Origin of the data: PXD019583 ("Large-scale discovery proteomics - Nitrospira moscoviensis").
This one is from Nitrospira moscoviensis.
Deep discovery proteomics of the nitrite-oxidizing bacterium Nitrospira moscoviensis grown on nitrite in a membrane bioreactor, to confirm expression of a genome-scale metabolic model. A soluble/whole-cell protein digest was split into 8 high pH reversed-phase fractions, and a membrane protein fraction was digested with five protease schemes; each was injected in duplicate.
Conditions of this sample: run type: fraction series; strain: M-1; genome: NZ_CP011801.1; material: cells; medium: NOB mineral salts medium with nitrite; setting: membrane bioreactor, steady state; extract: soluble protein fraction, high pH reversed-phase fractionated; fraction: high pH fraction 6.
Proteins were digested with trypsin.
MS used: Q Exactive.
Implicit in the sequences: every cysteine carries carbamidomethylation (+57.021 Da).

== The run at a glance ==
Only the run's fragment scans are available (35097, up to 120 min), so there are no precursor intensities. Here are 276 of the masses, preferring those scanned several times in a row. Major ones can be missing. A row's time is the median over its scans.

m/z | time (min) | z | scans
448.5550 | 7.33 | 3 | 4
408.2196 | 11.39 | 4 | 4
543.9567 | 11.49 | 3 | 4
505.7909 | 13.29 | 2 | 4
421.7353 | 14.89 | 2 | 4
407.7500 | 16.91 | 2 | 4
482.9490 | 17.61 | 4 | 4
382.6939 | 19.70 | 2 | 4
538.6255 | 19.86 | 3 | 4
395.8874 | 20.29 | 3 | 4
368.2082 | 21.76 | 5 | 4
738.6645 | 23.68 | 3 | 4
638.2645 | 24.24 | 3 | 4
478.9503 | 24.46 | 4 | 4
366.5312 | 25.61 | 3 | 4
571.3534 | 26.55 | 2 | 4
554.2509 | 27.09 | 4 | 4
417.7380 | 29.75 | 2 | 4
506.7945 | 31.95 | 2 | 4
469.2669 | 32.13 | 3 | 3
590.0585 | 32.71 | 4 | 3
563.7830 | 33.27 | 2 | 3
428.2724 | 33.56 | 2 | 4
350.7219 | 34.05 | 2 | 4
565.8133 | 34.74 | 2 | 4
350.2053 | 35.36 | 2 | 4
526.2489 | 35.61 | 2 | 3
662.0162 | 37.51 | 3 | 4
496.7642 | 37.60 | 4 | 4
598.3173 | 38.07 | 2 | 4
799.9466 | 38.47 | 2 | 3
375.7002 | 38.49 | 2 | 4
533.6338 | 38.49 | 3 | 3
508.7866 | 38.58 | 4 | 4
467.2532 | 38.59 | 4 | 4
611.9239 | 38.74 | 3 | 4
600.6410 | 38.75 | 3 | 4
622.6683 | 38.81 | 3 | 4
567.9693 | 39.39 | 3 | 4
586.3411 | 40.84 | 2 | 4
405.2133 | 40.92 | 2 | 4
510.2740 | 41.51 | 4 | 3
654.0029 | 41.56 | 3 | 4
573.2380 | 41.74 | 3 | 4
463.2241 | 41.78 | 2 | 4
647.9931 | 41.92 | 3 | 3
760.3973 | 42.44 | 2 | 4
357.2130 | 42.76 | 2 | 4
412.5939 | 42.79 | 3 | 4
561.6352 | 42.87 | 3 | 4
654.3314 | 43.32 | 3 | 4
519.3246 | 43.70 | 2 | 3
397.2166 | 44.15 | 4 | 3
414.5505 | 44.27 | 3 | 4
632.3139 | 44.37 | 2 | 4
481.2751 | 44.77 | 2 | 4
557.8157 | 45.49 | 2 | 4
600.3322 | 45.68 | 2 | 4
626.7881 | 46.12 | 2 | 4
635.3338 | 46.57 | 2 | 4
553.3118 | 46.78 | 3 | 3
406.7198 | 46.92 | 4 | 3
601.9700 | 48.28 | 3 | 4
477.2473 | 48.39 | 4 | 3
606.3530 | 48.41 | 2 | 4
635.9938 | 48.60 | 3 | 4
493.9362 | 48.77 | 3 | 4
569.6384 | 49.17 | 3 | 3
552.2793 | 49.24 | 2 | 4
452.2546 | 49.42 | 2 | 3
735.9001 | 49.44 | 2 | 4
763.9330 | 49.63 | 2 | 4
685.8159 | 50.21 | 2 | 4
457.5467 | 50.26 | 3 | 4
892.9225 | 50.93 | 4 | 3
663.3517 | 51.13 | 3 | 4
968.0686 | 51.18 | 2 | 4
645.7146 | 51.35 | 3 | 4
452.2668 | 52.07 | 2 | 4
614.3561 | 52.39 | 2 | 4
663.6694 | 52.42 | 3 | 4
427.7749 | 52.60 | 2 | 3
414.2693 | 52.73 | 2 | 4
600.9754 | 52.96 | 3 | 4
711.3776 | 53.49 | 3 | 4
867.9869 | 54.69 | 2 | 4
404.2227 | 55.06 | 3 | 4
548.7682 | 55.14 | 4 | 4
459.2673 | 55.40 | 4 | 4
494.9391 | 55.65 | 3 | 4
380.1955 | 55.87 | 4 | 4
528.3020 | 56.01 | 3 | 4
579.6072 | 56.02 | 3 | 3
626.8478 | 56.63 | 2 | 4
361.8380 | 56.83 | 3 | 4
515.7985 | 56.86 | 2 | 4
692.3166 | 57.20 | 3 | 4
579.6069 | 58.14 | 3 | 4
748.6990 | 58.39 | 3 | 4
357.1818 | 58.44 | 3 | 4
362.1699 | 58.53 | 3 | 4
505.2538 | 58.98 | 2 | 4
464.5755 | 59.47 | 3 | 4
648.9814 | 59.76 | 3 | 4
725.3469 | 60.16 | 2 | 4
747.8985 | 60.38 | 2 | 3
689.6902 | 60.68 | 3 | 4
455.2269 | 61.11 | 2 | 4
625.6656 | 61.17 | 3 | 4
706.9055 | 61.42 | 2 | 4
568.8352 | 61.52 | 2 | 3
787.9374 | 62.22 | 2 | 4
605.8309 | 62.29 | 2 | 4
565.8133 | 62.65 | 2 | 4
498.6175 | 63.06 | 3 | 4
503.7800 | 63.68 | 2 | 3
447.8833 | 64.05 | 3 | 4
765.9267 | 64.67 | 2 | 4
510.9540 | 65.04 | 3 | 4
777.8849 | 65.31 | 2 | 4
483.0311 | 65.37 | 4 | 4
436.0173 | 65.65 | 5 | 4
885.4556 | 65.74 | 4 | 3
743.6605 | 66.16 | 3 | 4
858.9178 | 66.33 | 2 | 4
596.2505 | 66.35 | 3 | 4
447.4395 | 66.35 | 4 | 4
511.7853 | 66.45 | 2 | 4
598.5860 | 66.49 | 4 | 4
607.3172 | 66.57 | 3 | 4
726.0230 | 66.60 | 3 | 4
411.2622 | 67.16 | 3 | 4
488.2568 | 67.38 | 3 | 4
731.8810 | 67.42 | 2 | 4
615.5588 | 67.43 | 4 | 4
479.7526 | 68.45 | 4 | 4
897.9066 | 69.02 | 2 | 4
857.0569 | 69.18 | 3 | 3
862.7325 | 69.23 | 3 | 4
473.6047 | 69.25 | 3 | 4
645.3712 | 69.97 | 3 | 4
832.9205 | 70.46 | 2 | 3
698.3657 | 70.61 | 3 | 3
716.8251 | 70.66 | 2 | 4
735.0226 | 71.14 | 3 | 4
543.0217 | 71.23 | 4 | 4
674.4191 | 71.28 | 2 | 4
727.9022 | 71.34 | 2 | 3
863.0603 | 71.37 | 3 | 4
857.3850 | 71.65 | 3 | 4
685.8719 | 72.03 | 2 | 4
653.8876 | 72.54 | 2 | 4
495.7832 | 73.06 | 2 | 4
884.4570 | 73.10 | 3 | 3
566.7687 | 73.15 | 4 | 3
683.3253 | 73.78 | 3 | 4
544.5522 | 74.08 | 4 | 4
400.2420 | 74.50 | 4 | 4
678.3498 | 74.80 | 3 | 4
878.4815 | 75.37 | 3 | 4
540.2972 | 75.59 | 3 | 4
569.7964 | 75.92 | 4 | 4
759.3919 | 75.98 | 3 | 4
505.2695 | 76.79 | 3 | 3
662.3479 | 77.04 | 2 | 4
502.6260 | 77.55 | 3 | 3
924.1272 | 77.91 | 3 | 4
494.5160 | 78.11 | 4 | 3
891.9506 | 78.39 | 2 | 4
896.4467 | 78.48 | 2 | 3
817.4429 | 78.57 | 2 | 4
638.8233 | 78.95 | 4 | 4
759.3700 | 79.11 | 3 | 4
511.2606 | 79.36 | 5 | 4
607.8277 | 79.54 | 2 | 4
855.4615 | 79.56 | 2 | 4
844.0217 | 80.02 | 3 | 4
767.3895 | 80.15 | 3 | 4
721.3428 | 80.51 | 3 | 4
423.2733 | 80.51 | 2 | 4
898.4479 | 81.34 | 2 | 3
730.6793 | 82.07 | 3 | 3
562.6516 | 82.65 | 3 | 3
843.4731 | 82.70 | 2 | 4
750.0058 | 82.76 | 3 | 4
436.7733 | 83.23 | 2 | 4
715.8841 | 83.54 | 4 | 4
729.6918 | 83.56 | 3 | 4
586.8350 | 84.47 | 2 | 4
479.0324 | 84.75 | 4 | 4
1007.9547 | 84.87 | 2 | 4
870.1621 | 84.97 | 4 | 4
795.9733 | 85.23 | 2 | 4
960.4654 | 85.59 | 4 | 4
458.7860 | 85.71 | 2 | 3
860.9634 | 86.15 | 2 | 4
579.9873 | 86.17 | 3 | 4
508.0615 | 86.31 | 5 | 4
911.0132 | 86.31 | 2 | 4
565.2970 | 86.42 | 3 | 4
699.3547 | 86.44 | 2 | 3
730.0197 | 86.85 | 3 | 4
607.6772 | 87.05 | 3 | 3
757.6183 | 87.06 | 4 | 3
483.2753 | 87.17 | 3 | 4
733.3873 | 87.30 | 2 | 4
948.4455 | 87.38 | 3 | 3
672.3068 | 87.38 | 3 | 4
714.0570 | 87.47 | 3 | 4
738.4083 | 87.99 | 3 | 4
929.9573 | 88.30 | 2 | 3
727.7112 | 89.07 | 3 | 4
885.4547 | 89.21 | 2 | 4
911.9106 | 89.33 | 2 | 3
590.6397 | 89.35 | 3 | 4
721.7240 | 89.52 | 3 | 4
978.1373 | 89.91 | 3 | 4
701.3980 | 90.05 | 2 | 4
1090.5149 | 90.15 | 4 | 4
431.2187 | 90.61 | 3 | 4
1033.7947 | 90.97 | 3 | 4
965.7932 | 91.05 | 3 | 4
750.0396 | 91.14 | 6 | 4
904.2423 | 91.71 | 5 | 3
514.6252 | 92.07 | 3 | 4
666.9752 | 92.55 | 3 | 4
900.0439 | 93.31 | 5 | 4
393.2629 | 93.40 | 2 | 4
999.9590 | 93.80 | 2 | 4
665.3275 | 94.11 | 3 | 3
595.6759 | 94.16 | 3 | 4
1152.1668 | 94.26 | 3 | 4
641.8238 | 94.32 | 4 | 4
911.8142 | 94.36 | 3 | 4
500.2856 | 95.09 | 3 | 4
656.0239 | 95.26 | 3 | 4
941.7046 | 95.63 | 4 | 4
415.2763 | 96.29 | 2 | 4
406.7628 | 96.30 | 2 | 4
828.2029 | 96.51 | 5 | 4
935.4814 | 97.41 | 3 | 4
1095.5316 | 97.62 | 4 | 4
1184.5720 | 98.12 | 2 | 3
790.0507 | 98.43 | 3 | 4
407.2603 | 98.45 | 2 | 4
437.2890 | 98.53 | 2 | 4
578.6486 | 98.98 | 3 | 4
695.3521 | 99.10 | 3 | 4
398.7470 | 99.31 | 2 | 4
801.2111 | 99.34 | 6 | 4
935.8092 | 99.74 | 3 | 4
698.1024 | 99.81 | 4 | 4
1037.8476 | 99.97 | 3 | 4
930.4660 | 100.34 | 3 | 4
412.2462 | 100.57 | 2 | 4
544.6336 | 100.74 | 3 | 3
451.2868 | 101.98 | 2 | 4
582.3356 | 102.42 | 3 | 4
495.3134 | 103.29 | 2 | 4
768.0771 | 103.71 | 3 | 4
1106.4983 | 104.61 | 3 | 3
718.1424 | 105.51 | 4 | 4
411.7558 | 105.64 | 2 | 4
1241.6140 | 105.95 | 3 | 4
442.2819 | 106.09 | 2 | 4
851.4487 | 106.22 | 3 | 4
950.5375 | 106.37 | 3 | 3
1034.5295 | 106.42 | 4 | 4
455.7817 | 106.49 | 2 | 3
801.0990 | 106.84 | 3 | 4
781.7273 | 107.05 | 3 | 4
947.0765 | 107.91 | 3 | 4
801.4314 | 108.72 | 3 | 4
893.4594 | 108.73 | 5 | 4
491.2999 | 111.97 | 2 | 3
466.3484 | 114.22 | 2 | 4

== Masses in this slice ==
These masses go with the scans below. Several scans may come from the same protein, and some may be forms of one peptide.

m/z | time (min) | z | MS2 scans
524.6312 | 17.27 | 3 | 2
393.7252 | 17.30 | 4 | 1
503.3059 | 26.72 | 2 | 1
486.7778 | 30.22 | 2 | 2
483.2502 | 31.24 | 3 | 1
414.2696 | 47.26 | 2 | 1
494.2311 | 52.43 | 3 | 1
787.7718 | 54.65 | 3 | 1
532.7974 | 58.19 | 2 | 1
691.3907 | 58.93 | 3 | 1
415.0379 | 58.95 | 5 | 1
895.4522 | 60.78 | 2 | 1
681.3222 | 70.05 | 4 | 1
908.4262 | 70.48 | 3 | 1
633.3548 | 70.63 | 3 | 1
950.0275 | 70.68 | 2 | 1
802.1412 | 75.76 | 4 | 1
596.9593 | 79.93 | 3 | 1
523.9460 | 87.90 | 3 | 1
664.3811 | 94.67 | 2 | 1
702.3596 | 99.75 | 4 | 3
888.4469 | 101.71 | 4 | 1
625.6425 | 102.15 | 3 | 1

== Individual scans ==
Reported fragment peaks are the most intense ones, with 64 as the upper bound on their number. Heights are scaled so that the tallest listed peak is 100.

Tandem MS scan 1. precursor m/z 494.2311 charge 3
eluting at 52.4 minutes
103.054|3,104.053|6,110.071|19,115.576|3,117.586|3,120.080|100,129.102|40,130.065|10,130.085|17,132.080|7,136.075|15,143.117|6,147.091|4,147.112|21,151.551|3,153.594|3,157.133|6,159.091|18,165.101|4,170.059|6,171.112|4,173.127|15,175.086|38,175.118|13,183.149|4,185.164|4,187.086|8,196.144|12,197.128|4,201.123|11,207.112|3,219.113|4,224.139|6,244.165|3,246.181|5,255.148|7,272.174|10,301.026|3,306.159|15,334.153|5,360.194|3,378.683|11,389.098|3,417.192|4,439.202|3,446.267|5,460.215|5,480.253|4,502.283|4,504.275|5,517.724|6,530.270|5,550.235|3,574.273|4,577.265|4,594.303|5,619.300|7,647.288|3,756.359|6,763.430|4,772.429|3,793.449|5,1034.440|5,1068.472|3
Peak assignments:
| m/z | ion |
|---|---|
| 147.112 | y1 |
| 246.181 | y2 |
| 504.275 | y5 |
| 619.300 | y6 |
| 756.359 | y7 |
| 378.683 | y7(2+) |
| 460.215 | y8(2+) |
| 1034.440 | y9 |
| 517.724 | y9(2+) |
| 574.273 | y10(2+) |
| 334.153 | b2 |
| 129.102 | y1-H2O |
| 130.085 | y1-NH3 |
| 306.159 | a2 |
| 110.071 | imm H |
| 120.080 | imm F |
| 136.075 | imm Y |
| 159.091 | imm W |
Hits:
1) FWIDYHDNGSVK: firm

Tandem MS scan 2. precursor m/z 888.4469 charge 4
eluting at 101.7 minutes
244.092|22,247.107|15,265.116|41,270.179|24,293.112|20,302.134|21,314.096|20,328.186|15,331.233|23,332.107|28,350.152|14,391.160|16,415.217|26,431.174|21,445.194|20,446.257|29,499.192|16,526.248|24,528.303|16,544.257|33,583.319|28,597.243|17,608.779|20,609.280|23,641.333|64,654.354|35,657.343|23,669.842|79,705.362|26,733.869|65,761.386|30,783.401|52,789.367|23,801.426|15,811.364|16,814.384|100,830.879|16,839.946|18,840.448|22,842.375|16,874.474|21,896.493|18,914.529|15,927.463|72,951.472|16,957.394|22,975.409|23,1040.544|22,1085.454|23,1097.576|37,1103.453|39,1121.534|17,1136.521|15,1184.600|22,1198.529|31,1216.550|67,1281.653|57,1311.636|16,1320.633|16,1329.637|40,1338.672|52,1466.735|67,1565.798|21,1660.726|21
Peak assignments:
| m/z | ion |
|---|---|
| 331.233 | y3 |
| 446.257 | y4 |
| 583.319 | y5 |
| 654.354 | y6 |
| 814.384 | y7 |
| 927.463 | y8 |
| 1040.544 | y9 |
| 1097.576 | y10 |
| 1184.600 | y11 |
| 1281.653 | y12 |
| 641.333 | y12(2+) |
| 1338.672 | y13 |
| 669.842 | y13(2+) |
| 705.362 | y14(2+) |
| 1466.735 | y15 |
| 733.869 | y15(2+) |
| 1565.798 | y16 |
| 783.401 | y16(2+) |
| 839.946 | y17(2+) |
| 896.493 | y18(2+) |
| 293.112 | b2 |
| 975.409 | b7 |
| 1103.453 | b8 |
| 1216.550 | b9 |
| 608.779 | b9(2+) |
| 1329.637 | b10 |
| 1660.726 | b13 |
| 830.879 | b13(2+) |
| 842.375 | b6-H2O |
| 957.394 | b7-H2O |
| 1085.454 | b8-H2O |
| 1198.529 | b9-H2O |
| 1311.636 | b10-H2O |
| 265.116 | a2 |
| 244.092 | internal-DQ |
| 270.179 | internal-IVG |
| 302.134 | internal-SDV |
| 314.096 | internal-ESD-H2O |
| 328.186 | internal-DVI |
| 332.107 | internal-ESD |
| 391.160 | internal-FDQ |
| 415.217 | internal-SDVI |
| 431.174 | internal-ESDV |
| 445.194 | internal-IESD |
| 609.280 | b9(2+)+i |
| 840.448 | y17(2+)+i |
Hits:
1) EYYKEFDQLIESDVIIVGAGPSGLICAHDLAK: firm

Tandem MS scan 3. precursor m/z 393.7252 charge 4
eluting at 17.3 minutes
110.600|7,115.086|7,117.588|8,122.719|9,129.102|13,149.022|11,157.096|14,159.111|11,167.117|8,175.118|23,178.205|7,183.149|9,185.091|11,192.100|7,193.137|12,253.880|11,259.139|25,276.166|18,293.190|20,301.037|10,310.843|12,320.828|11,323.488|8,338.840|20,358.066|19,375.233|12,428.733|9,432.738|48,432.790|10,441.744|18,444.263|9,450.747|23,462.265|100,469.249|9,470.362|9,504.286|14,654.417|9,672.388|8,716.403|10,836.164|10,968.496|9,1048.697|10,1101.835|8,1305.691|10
Peak assignments:
| m/z | ion |
|---|---|
| 175.118 | y1 |
| 276.166 | y2 |
| 375.233 | y3 |
| 462.265 | y4 |
| 450.747 | b9(2+) |
| 259.139 | y2-NH3 |
| 469.249 | b5-H2O |
| 441.744 | b9-H2O(2+) |
Hits:
1) RAASTKPSTPLSVTR: good

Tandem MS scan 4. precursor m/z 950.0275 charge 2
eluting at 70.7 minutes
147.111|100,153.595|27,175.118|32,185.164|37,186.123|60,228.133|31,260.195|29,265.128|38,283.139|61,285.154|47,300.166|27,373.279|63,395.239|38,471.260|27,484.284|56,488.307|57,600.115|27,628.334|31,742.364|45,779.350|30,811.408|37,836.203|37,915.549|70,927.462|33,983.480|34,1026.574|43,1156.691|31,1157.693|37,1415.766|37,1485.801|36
Peak assignments:
| m/z | ion |
|---|---|
| 147.111 | y1 |
| 260.195 | y2 |
| 373.279 | y3 |
| 488.307 | y4 |
| 915.549 | y9 |
| 1156.691 | y11 |
| 1485.801 | y14 |
| 228.133 | b2 |
| 285.154 | b3 |
| 484.284 | b5 |
| 742.364 | b7 |
| 1026.574 | y10-NH3 |
| 395.239 | b4-H2O |
| 811.408 | b16-NH3(2+) |
| 186.123 | internal-GK |
| 300.166 | internal-NGK |
| 1157.693 | y11+i |
Hits:
1) INGKAEEIQGGTVLDLLK picked at isotope +1: firm

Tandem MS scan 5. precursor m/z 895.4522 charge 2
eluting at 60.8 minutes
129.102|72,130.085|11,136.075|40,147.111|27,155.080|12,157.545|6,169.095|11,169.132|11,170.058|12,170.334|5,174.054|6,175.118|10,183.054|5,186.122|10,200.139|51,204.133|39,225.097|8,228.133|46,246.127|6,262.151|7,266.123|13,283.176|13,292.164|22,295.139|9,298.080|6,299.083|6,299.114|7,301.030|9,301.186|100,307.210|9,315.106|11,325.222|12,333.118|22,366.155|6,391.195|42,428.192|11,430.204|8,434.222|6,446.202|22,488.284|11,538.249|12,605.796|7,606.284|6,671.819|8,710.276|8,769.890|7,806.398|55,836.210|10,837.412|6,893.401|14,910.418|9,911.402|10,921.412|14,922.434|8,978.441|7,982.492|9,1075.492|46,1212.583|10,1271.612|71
Peak assignments:
| m/z | ion |
|---|---|
| 175.118 | y1 |
| 262.151 | y2 |
| 806.398 | y7 |
| 921.412 | y8 |
| 978.441 | y9 |
| 1075.492 | y10 |
| 538.249 | y10(2+) |
| 1271.612 | y12 |
| 228.133 | b2 |
| 391.195 | b3 |
| 200.139 | a2 |
| 325.222 | internal-KPV |
| 488.284 | internal-YKPV |
| 136.075 | imm Y |
Hits:
1) NLYKPVPGN(+0.98)GAMWVSR: firm

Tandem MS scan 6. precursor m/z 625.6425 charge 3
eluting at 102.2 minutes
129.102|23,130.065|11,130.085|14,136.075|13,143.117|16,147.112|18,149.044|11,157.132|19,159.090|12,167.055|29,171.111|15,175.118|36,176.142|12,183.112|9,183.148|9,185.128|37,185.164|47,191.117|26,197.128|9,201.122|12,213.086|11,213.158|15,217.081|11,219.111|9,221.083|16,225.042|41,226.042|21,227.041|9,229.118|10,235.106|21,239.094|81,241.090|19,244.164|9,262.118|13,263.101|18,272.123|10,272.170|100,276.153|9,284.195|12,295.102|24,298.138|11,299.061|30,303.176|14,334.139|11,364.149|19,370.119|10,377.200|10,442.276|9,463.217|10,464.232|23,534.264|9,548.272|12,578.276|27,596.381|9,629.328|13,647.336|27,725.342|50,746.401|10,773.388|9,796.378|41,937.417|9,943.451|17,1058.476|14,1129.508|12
Peak assignments:
| m/z | ion |
|---|---|
| 147.112 | y1 |
| 276.153 | y2 |
| 377.200 | y3 |
| 464.232 | y4 |
| 578.276 | y5 |
| 725.342 | y6 |
| 796.378 | y7 |
| 943.451 | y8 |
| 1058.476 | y9 |
| 1129.508 | y10 |
| 185.128 | b2 |
| 284.195 | b3 |
| 647.336 | b6 |
| 746.401 | b7 |
| 129.102 | y1-H2O |
| 130.085 | y1-NH3 |
| 463.217 | y8-H2O(2+) |
| 629.328 | b6-H2O |
| 157.132 | a2 |
| 334.139 | internal-ADF |
| 364.149 | internal-TDF |
Hits:
1) LAVTDFVADFAFNSTEK: firm

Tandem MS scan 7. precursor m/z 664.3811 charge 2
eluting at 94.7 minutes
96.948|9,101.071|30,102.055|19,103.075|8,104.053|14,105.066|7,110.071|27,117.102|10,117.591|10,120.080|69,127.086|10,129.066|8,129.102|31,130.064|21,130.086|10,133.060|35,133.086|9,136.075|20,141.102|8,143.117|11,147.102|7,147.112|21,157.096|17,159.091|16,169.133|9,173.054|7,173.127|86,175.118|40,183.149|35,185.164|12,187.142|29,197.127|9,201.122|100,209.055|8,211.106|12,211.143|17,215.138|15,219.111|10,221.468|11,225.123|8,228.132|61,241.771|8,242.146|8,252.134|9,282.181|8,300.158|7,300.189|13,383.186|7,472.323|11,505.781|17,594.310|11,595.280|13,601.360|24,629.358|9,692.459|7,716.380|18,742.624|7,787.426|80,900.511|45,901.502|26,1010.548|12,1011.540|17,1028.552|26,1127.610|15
Peak assignments:
| m/z | ion |
|---|---|
| 175.118 | y1 |
| 472.323 | y4 |
| 601.360 | y5 |
| 716.380 | y6 |
| 787.426 | y7 |
| 900.511 | y8 |
| 201.122 | b2 |
| 300.189 | b3 |
| 1010.548 | y9-H2O |
| 1011.540 | y9-NH3 |
| 505.781 | y9-H2O(2+) |
| 282.181 | b3-H2O |
| 173.127 | a2 |
| 101.071 | imm Q |
| 102.055 | imm E |
Hits:
1) SIVQIADEILAR: firm

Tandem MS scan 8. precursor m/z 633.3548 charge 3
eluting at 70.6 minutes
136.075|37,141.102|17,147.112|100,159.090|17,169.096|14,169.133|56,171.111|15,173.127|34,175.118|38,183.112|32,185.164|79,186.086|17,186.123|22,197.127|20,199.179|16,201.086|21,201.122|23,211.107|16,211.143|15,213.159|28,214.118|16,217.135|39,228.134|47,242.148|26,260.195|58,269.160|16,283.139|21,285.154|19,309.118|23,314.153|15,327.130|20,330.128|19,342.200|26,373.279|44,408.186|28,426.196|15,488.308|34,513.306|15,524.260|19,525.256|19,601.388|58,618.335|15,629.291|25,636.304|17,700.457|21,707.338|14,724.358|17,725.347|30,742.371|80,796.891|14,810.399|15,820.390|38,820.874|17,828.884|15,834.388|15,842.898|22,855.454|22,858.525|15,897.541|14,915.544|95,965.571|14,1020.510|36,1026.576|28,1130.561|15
Peak assignments:
| m/z | ion |
|---|---|
| 147.112 | y1 |
| 260.195 | y2 |
| 373.279 | y3 |
| 488.308 | y4 |
| 601.388 | y5 |
| 700.457 | y6 |
| 858.525 | y8 |
| 915.544 | y9 |
| 228.134 | b2 |
| 285.154 | b3 |
| 742.371 | b7 |
| 855.454 | b8 |
| 897.541 | y9-H2O |
| 1026.576 | y10-NH3 |
| 513.306 | y10-H2O(2+) |
| 211.107 | b2-NH3 |
| 724.358 | b7-H2O |
| 725.347 | b7-NH3 |
| 330.128 | internal-AEE |
| 342.200 | internal-LDL |
Hits:
1) INGKAEEIQGGTVLDLLK: firm

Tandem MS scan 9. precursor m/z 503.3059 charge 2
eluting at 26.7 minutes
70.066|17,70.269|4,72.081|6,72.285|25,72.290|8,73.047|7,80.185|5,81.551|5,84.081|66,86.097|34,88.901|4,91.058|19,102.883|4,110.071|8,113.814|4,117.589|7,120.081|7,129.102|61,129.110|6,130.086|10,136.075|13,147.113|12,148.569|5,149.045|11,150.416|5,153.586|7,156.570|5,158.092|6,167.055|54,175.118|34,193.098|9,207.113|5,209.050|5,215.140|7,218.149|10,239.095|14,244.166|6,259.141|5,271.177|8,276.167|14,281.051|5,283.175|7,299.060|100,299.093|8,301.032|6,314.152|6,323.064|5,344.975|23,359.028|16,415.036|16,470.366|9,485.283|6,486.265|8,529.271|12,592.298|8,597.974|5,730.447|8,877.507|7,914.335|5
Peak assignments:
| m/z | ion |
|---|---|
| 147.113 | y1 |
| 218.149 | y2 |
| 730.447 | y7 |
| 877.507 | y8 |
| 276.167 | b2 |
| 129.102 | y1-H2O |
| 130.086 | y1-NH3 |
| 259.141 | b2-NH3 |
| 84.081 | imm K-NH3 |
| 86.097 | imm L/I |
| 120.081 | imm F |
Hits:
1) KFTGLQIAK: good

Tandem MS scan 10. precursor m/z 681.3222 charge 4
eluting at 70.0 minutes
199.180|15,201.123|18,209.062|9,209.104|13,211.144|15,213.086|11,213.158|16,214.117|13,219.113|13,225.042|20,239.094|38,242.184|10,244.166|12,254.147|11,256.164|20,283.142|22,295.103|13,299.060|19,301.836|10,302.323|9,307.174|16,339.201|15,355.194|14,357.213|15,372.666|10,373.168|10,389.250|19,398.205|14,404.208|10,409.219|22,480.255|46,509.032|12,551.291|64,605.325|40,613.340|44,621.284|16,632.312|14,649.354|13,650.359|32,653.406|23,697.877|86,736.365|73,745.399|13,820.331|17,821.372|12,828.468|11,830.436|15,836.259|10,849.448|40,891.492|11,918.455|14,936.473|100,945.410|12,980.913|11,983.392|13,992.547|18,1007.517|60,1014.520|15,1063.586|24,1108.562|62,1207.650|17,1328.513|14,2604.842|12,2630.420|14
Peak assignments:
| m/z | ion |
|---|---|
| 409.219 | y3 |
| 480.255 | y4 |
| 551.291 | y5 |
| 650.359 | y6 |
| 891.492 | y9 |
| 992.547 | y10 |
| 1063.586 | y11 |
| 649.354 | y13(2+) |
| 697.877 | y14(2+) |
| 242.184 | b2 |
| 357.213 | b3 |
| 820.331 | b7 |
| 983.392 | b8 |
| 1328.513 | b11 |
| 339.201 | b3-H2O |
| 214.117 | internal-AAA |
Hits:
1) IKDCDGMYMVDPPHATGALVAAAYR: firm

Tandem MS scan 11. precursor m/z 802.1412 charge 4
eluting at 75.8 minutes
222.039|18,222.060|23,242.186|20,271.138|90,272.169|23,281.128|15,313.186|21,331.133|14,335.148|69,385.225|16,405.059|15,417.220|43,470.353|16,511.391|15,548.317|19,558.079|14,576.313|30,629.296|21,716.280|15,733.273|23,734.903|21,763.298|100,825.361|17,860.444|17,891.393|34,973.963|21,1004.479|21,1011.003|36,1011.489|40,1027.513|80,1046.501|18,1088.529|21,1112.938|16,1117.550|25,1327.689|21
Peak assignments:
| m/z | ion |
|---|---|
| 335.148 | y2 |
| 763.298 | y6 |
| 891.393 | y7 |
| 1004.479 | y8 |
| 1117.550 | y9 |
| 1327.689 | y11 |
| 1011.003 | y17(2+) |
| 1046.501 | y18(2+) |
| 271.138 | b3 |
| 242.186 | internal-LK |
| 313.186 | internal-QAL |
Hits:
1) AQALQAEACGLAPHVDMNPILLKPESDCR picked at isotope +1: good

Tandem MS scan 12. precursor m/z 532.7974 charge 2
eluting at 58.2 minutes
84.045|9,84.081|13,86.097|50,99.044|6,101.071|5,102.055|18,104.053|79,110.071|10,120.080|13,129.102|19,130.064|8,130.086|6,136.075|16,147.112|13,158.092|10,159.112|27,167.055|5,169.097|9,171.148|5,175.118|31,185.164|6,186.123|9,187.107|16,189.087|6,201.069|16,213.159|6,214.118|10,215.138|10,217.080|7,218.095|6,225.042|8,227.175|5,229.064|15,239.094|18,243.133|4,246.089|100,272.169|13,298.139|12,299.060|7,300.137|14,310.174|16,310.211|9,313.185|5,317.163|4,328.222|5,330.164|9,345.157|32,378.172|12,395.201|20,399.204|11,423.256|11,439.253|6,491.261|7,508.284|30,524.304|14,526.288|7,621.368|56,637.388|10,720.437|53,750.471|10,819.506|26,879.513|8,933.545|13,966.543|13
Peak assignments:
| m/z | ion |
|---|---|
| 175.118 | y1 |
| 395.201 | y3 |
| 508.284 | y4 |
| 621.368 | y5 |
| 720.437 | y6 |
| 819.506 | y7 |
| 933.545 | y8 |
| 246.089 | b2 |
| 345.157 | b3 |
| 158.092 | y1-NH3 |
| 378.172 | y3-NH3 |
| 491.261 | y4-NH3 |
| 229.064 | b2-NH3 |
| 218.095 | a2 |
| 317.163 | a3 |
| 185.164 | internal-VL-CO |
| 186.123 | internal-NV-CO |
| 213.159 | internal-VL |
| 214.118 | internal-NV |
| 227.175 | internal-LI |
| 313.185 | internal-NVV |
| 86.097 | imm L/I |
| 104.053 | imm M |
| 136.075 | imm Y |
Hits:
1) MNVVLIGYR: firm
Looks chimeric with: VSELLTLYK [z=2] - y1 147.112, b2 187.107, y2 310.174, y3 423.256, y4 524.304, y5 637.388, y6 750.471, y7 879.513, y8 966.543

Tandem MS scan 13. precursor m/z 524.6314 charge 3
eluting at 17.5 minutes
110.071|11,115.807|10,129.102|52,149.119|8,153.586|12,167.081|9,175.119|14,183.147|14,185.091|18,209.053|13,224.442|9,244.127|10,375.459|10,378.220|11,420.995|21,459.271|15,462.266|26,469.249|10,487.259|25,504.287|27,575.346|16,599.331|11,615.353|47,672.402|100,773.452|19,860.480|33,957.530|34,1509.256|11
Peak assignments:
| m/z | ion |
|---|---|
| 175.119 | y1 |
| 462.266 | y4 |
| 575.346 | y5 |
| 672.402 | y6 |
| 773.452 | y7 |
| 860.480 | y8 |
| 957.530 | y9 |
| 487.259 | b5 |
| 615.353 | b6 |
| 599.331 | b12(2+) |
| 378.220 | y7-H2O(2+) |
| 469.249 | b5-H2O |
| 167.081 | internal-PS-H2O |
| 185.091 | internal-PS |
Hits:
1) RAASTKPSTPLSVTR: firm

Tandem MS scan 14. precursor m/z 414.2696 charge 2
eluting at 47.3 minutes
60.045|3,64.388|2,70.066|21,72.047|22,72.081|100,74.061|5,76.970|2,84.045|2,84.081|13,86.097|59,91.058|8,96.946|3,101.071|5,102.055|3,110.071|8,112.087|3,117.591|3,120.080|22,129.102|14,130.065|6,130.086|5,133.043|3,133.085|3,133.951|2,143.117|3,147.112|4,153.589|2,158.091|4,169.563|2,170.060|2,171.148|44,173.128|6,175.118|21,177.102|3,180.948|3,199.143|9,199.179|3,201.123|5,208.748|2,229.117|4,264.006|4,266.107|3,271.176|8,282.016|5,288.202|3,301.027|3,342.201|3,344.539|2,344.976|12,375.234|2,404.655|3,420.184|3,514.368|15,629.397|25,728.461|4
Peak assignments:
| m/z | ion |
|---|---|
| 175.118 | y1 |
| 288.202 | y2 |
| 514.368 | y4 |
| 629.397 | y5 |
| 728.461 | y6 |
| 199.143 | b2 |
| 158.091 | y1-NH3 |
| 271.176 | y2-NH3 |
| 171.148 | a2 |
| 201.123 | internal-DL-CO |
| 229.117 | internal-DL |
| 342.201 | internal-DLI |
| 72.081 | imm V |
| 86.097 | imm L/I |
| 112.087 | imm R-NH3 |
Hits:
1) VVDLILR: firm

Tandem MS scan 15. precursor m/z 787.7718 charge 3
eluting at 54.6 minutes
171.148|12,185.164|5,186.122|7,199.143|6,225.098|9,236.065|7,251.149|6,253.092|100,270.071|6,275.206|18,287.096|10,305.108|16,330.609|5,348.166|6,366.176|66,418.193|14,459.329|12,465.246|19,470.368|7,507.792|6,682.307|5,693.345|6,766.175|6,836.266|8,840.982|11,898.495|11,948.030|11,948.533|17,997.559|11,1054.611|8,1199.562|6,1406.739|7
Peak assignments:
| m/z | ion |
|---|---|
| 275.206 | y2 |
| 459.329 | y4 |
| 840.982 | y17(2+) |
| 898.495 | y18(2+) |
| 948.030 | y19(2+) |
| 997.559 | y20(2+) |
| 253.092 | b2 |
| 366.176 | b3 |
| 465.246 | b4 |
| 348.166 | b3-H2O |
| 225.098 | a2 |
| 171.148 | internal-VV-CO |
| 199.143 | internal-VV |
| 251.149 | internal-HL |
| 948.533 | y19(2+)+i |
Hits:
1) DHLVVDTGGGAILRPANVDALKK picked at isotope +2: good

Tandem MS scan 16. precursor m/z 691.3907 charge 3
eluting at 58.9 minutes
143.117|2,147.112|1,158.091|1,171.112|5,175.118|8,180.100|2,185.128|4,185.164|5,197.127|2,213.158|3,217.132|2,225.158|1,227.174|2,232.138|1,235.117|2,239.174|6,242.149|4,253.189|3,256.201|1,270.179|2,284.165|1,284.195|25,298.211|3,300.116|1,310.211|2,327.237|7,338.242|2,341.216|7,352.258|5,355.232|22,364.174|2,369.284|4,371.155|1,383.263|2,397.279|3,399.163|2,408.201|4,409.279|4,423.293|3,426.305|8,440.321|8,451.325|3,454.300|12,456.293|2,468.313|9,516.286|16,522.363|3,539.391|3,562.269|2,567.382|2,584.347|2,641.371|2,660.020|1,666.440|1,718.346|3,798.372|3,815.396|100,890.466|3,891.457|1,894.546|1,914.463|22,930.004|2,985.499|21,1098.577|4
Peak assignments:
| m/z | ion |
|---|---|
| 175.118 | y1 |
| 666.440 | y5 |
| 894.546 | y7 |
| 930.004 | y17(2+) |
| 213.158 | b2 |
| 158.091 | y1-NH3 |
| 185.164 | a2 |
Hits:
1) IVVDATGHDAVVVELLHKR picked at isotope +1: tentative

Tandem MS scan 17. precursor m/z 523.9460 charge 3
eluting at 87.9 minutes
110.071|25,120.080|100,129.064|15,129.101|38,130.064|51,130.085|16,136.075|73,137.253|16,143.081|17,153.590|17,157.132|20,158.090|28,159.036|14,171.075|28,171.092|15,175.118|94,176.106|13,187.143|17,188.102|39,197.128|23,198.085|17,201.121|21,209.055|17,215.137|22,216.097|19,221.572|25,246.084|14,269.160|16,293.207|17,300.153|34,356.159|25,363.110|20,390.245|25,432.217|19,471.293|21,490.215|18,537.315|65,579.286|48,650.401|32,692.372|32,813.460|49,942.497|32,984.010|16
Peak assignments:
| m/z | ion |
|---|---|
| 175.118 | y1 |
| 390.245 | y3 |
| 537.315 | y4 |
| 269.160 | y4(2+) |
| 650.401 | y5 |
| 813.460 | y6 |
| 942.497 | y7 |
| 216.097 | b2 |
| 158.090 | y1-NH3 |
| 198.085 | b2-H2O |
| 188.102 | a2 |
| 187.143 | internal-TI-CO |
| 197.128 | internal-TI-H2O |
| 215.137 | internal-TI |
| 300.153 | internal-IAD |
| 120.080 | imm F |
| 136.075 | imm Y |
Hits:
1) NTIADLEYLFSKR: firm

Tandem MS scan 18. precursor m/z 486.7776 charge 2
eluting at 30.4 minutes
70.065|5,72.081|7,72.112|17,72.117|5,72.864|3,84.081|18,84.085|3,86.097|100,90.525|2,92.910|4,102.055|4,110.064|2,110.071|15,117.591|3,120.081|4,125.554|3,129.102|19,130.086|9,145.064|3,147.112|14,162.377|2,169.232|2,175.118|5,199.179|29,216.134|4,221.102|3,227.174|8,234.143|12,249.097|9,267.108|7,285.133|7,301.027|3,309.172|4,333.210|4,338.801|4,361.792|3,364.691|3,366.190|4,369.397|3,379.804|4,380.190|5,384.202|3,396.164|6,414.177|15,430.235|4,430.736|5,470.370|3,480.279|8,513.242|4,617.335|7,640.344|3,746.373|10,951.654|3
Peak assignments:
| m/z | ion |
|---|---|
| 147.112 | y1 |
| 234.143 | y2 |
| 333.210 | y3 |
| 480.279 | y4 |
| 617.335 | y5 |
| 309.172 | y5(2+) |
| 746.373 | y6 |
| 430.235 | y7(2+) |
| 227.174 | b2 |
| 640.344 | b5 |
| 129.102 | y1-H2O |
| 130.086 | y1-NH3 |
| 216.134 | y2-H2O |
| 364.691 | y6-H2O(2+) |
| 199.179 | a2 |
| 249.097 | internal-EH-H2O |
| 267.108 | internal-EH |
| 285.133 | internal-HF |
| 380.190 | internal-LEH |
| 384.202 | internal-HFV |
| 396.164 | internal-EHF-H2O |
| 414.177 | internal-EHF |
| 513.242 | internal-EHFV |
| 72.081 | imm V |
| 84.081 | imm K-NH3 |
| 86.097 | imm L/I |
| 102.055 | imm E |
| 110.071 | imm H |
| 120.081 | imm F |
Hits:
1) LLEHFVSK: firm

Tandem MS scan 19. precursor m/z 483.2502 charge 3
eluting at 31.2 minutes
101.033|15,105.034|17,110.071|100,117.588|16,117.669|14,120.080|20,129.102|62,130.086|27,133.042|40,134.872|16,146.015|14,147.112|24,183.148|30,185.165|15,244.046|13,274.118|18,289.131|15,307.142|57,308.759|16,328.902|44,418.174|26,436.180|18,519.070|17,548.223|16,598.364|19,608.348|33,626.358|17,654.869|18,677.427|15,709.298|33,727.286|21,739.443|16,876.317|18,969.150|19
Peak assignments:
| m/z | ion |
|---|---|
| 147.112 | y1 |
| 307.142 | y2 |
| 436.180 | y3 |
| 709.298 | y5 |
| 626.358 | b6 |
| 739.443 | b7 |
| 129.102 | y1-H2O |
| 130.086 | y1-NH3 |
| 289.131 | y2-H2O |
| 418.174 | y3-H2O |
| 608.348 | b6-H2O |
| 598.364 | a6 |
| 133.042 | imm C(cam) |
Hits:
1) ARPVTTLCIECK: good

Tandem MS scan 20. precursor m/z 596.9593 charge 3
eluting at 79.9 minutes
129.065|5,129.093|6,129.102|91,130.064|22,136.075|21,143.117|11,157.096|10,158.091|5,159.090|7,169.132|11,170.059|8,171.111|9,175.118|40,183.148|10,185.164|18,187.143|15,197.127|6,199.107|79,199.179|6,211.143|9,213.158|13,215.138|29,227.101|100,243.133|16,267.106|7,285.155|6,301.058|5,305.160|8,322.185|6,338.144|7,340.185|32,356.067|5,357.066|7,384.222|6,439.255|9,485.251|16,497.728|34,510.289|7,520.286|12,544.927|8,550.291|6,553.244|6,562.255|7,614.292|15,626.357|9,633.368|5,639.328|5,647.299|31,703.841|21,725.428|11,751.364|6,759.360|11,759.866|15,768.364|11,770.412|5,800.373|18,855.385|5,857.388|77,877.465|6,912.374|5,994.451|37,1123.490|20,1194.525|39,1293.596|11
Peak assignments:
| m/z | ion |
|---|---|
| 175.118 | y1 |
| 322.185 | y2 |
| 485.251 | y3 |
| 243.133 | y3(2+) |
| 614.292 | y4 |
| 800.373 | y5 |
| 857.388 | y6 |
| 994.451 | y7 |
| 497.728 | y7(2+) |
| 1123.490 | y8 |
| 562.255 | y8(2+) |
| 1194.525 | y9 |
| 1293.596 | y10 |
| 647.299 | y10(2+) |
| 703.841 | y11(2+) |
| 768.364 | y12(2+) |
| 544.927 | y13(3+) |
| 157.096 | b2 |
| 158.091 | y1-NH3 |
| 305.160 | y2-NH3 |
| 553.244 | y8-H2O(2+) |
| 759.360 | y12-H2O(2+) |
| 129.102 | a2 |
| 143.117 | internal-VA-CO |
| 169.132 | internal-VP-CO |
| 171.111 | internal-VA |
| 185.164 | internal-IV-CO |
| 197.127 | internal-VP |
| 199.107 | internal-PE-CO |
| 213.158 | internal-IV |
| 227.101 | internal-PE |
| 267.106 | internal-EH |
| 338.144 | internal-AEH |
| 340.185 | internal-PEI |
| 439.255 | internal-VPEI |
| 510.289 | internal-PEIVA |
| 639.328 | internal-PEIVAE |
| 136.075 | imm Y |
| 159.090 | imm W |
| 759.866 | y12-H2O(2+)+i |
Hits:
1) GVPEIVAEHGWEYFR: firm

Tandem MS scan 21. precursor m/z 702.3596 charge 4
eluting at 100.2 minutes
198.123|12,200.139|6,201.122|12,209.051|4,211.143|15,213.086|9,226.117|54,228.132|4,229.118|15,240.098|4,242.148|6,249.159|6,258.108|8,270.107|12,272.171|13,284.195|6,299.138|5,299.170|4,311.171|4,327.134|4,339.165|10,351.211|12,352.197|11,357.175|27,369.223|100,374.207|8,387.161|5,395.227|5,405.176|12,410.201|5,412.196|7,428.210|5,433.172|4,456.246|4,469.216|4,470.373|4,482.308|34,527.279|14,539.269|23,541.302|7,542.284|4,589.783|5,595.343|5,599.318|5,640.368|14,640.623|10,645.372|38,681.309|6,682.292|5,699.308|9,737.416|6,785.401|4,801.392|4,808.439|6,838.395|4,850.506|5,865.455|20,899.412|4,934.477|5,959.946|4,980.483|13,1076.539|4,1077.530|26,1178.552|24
Peak assignments: -
Hits: unknown

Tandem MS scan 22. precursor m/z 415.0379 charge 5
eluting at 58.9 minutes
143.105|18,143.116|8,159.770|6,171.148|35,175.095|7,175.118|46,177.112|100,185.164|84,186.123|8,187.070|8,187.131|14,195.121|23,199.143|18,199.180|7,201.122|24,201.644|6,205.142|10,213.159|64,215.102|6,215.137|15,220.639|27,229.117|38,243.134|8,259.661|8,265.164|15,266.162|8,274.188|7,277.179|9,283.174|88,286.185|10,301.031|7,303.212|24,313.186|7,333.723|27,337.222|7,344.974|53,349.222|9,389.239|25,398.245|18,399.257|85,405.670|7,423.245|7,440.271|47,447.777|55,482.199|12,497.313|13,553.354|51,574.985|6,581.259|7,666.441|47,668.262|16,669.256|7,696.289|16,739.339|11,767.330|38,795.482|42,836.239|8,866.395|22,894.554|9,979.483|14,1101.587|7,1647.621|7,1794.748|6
Peak assignments:
| m/z | ion |
|---|---|
| 175.118 | y1 |
| 303.212 | y2 |
| 440.271 | y3 |
| 220.639 | y3(2+) |
| 553.354 | y4 |
| 277.179 | y4(2+) |
| 666.441 | y5 |
| 333.723 | y5(2+) |
| 795.482 | y6 |
| 398.245 | y6(2+) |
| 894.554 | y7 |
| 447.777 | y7(2+) |
| 497.313 | y8(2+) |
| 213.159 | b2 |
| 979.483 | b10 |
| 286.185 | y2-NH3 |
| 423.245 | y3-NH3 |
| 389.239 | y6-H2O(2+) |
| 185.164 | a2 |
| 171.148 | internal-VV-CO |
| 187.070 | internal-DA |
| 199.143 | internal-VV |
| 201.122 | internal-VE-CO |
| 215.102 | internal-VD |
| 215.137 | internal-EL-CO |
| 229.117 | internal-VE |
| 243.134 | internal-EL |
| 266.162 | internal-HK |
Hits:
1) IVVDATGHDAVVVELLHKR: firm

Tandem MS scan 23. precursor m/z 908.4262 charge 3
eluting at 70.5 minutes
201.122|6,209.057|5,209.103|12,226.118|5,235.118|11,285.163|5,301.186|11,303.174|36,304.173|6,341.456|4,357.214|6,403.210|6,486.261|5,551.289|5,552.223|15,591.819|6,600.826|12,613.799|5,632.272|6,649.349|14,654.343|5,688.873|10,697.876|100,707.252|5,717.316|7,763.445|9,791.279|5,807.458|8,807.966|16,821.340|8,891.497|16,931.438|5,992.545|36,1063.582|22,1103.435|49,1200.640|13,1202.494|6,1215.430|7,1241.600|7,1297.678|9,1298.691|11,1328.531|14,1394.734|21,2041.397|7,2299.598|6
Peak assignments:
| m/z | ion |
|---|---|
| 551.289 | y5 |
| 763.445 | y7 |
| 891.497 | y9 |
| 992.545 | y10 |
| 1063.582 | y11 |
| 1200.640 | y12 |
| 600.826 | y12(2+) |
| 1297.678 | y13 |
| 649.349 | y13(2+) |
| 1394.734 | y14 |
| 697.876 | y14(2+) |
| 357.214 | b3 |
| 632.272 | b5 |
| 1328.531 | b11 |
| 591.819 | y12-H2O(2+) |
| 688.873 | y14-H2O(2+) |
| 821.340 | b14-H2O(2+) |
| 209.103 | internal-HA |
| 235.118 | internal-PH |
| 1298.691 | y13+i |
Hits:
1) IKDCDGMYMVDPPHATGALVAAAYR picked at isotope +1: good

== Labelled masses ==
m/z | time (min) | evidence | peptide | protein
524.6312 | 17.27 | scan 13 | RAASTKPSTPLSVTR | Putative RNA polymerase-binding protein DksA (A0A0K2G7Q6)
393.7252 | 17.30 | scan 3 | RAASTKPSTPLSVTR | Putative RNA polymerase-binding protein DksA (A0A0K2G7Q6)
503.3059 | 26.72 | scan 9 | KFTGLQIAK | Putative Cytochrome c biogenesis protein, ResB-like (A0A0K2G842)
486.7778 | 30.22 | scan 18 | LLEHFVSK | Putative Cytochrome c biogenesis protein, ResB-like (A0A0K2G842)
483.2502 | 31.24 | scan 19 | ARPVTTLCIECK | Putative RNA polymerase-binding protein DksA (A0A0K2G7Q6)
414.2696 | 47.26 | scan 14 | VVDLILR | thi4
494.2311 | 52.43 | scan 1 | FWIDYHDNGSVK | Putative Cytochrome c biogenesis protein, ResB-like (A0A0K2G842)
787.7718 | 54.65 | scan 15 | DHLVVDTGGGAILRPANVDALKK picked at isotope +2 | aroK
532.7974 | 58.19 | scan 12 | MNVVLIGYR | aroK
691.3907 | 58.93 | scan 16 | IVVDATGHDAVVVELLHKR picked at isotope +1 (uncertain) | thi4, if the peptide is right
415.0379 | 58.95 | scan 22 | IVVDATGHDAVVVELLHKR | thi4
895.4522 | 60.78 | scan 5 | NLYKPVPGN(+0.98)GAMWVSR | thi4
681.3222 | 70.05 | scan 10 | IKDCDGMYMVDPPHATGALVAAAYR | thi4
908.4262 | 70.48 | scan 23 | IKDCDGMYMVDPPHATGALVAAAYR picked at isotope +1 | thi4
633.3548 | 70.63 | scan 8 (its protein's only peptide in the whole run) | INGKAEEIQGGTVLDLLK | Putative Thiamine biosynthesis protein ThiS (A0A0K2GCX3) (rests on one peptide)
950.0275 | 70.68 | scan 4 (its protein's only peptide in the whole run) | INGKAEEIQGGTVLDLLK picked at isotope +1 | Putative Thiamine biosynthesis protein ThiS (A0A0K2GCX3) (rests on one peptide)
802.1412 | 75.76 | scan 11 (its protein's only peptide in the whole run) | AQALQAEACGLAPHVDMNPILLKPESDCR picked at isotope +1 | cobQ (rests on one peptide)
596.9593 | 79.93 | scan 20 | GVPEIVAEHGWEYFR | aroK
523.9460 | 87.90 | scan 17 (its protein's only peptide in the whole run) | NTIADLEYLFSKR | cobQ (rests on one peptide)
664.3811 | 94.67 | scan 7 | SIVQIADEILAR | aroK
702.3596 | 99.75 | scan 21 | unknown | -
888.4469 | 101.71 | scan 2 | EYYKEFDQLIESDVIIVGAGPSGLICAHDLAK | thi4
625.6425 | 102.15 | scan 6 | LAVTDFVADFAFNSTEK | Putative Cytochrome c biogenesis protein, ResB-like (A0A0K2G842)

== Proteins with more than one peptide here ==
- Scans 1, 6, 9 and 18: 4 peptides of Putative Cytochrome c biogenesis protein, ResB-like (NITMOv2_0705, A0A0K2G842). These scans cover residues 152-159, 234-245, 326-342 and 398-406 of its 478 residues.
- Scans 2, 5, 10, 14, 22 and 23: 5 peptides of Thiamine thiazole synthase (thi4, A0A0K2G8T3). These scans cover residues 21-52, 100-124, 135-141 and 175-209 of its 266 residues. Scan 16 may belong here too.
- Scans 3, 13 and 19: 2 peptides of Putative RNA polymerase-binding protein DksA (NITMOv2_0208, A0A0K2G7Q6). These scans cover residues 11-25 and 128-139 of its 150 residues.
- Scans 7, 12, 15 and 20: 4 peptides of Shikimate kinase (aroK, A0A0K2G759). These scans cover residues 1-9, 42-56, 70-92 and 154-165 of its 166 residues.
- Scans 11 and 17: 2 peptides of Cobyric acid synthase (cobQ, A0A0K2GCD3). These scans cover residues 59-87 and 303-315 of its 505 residues.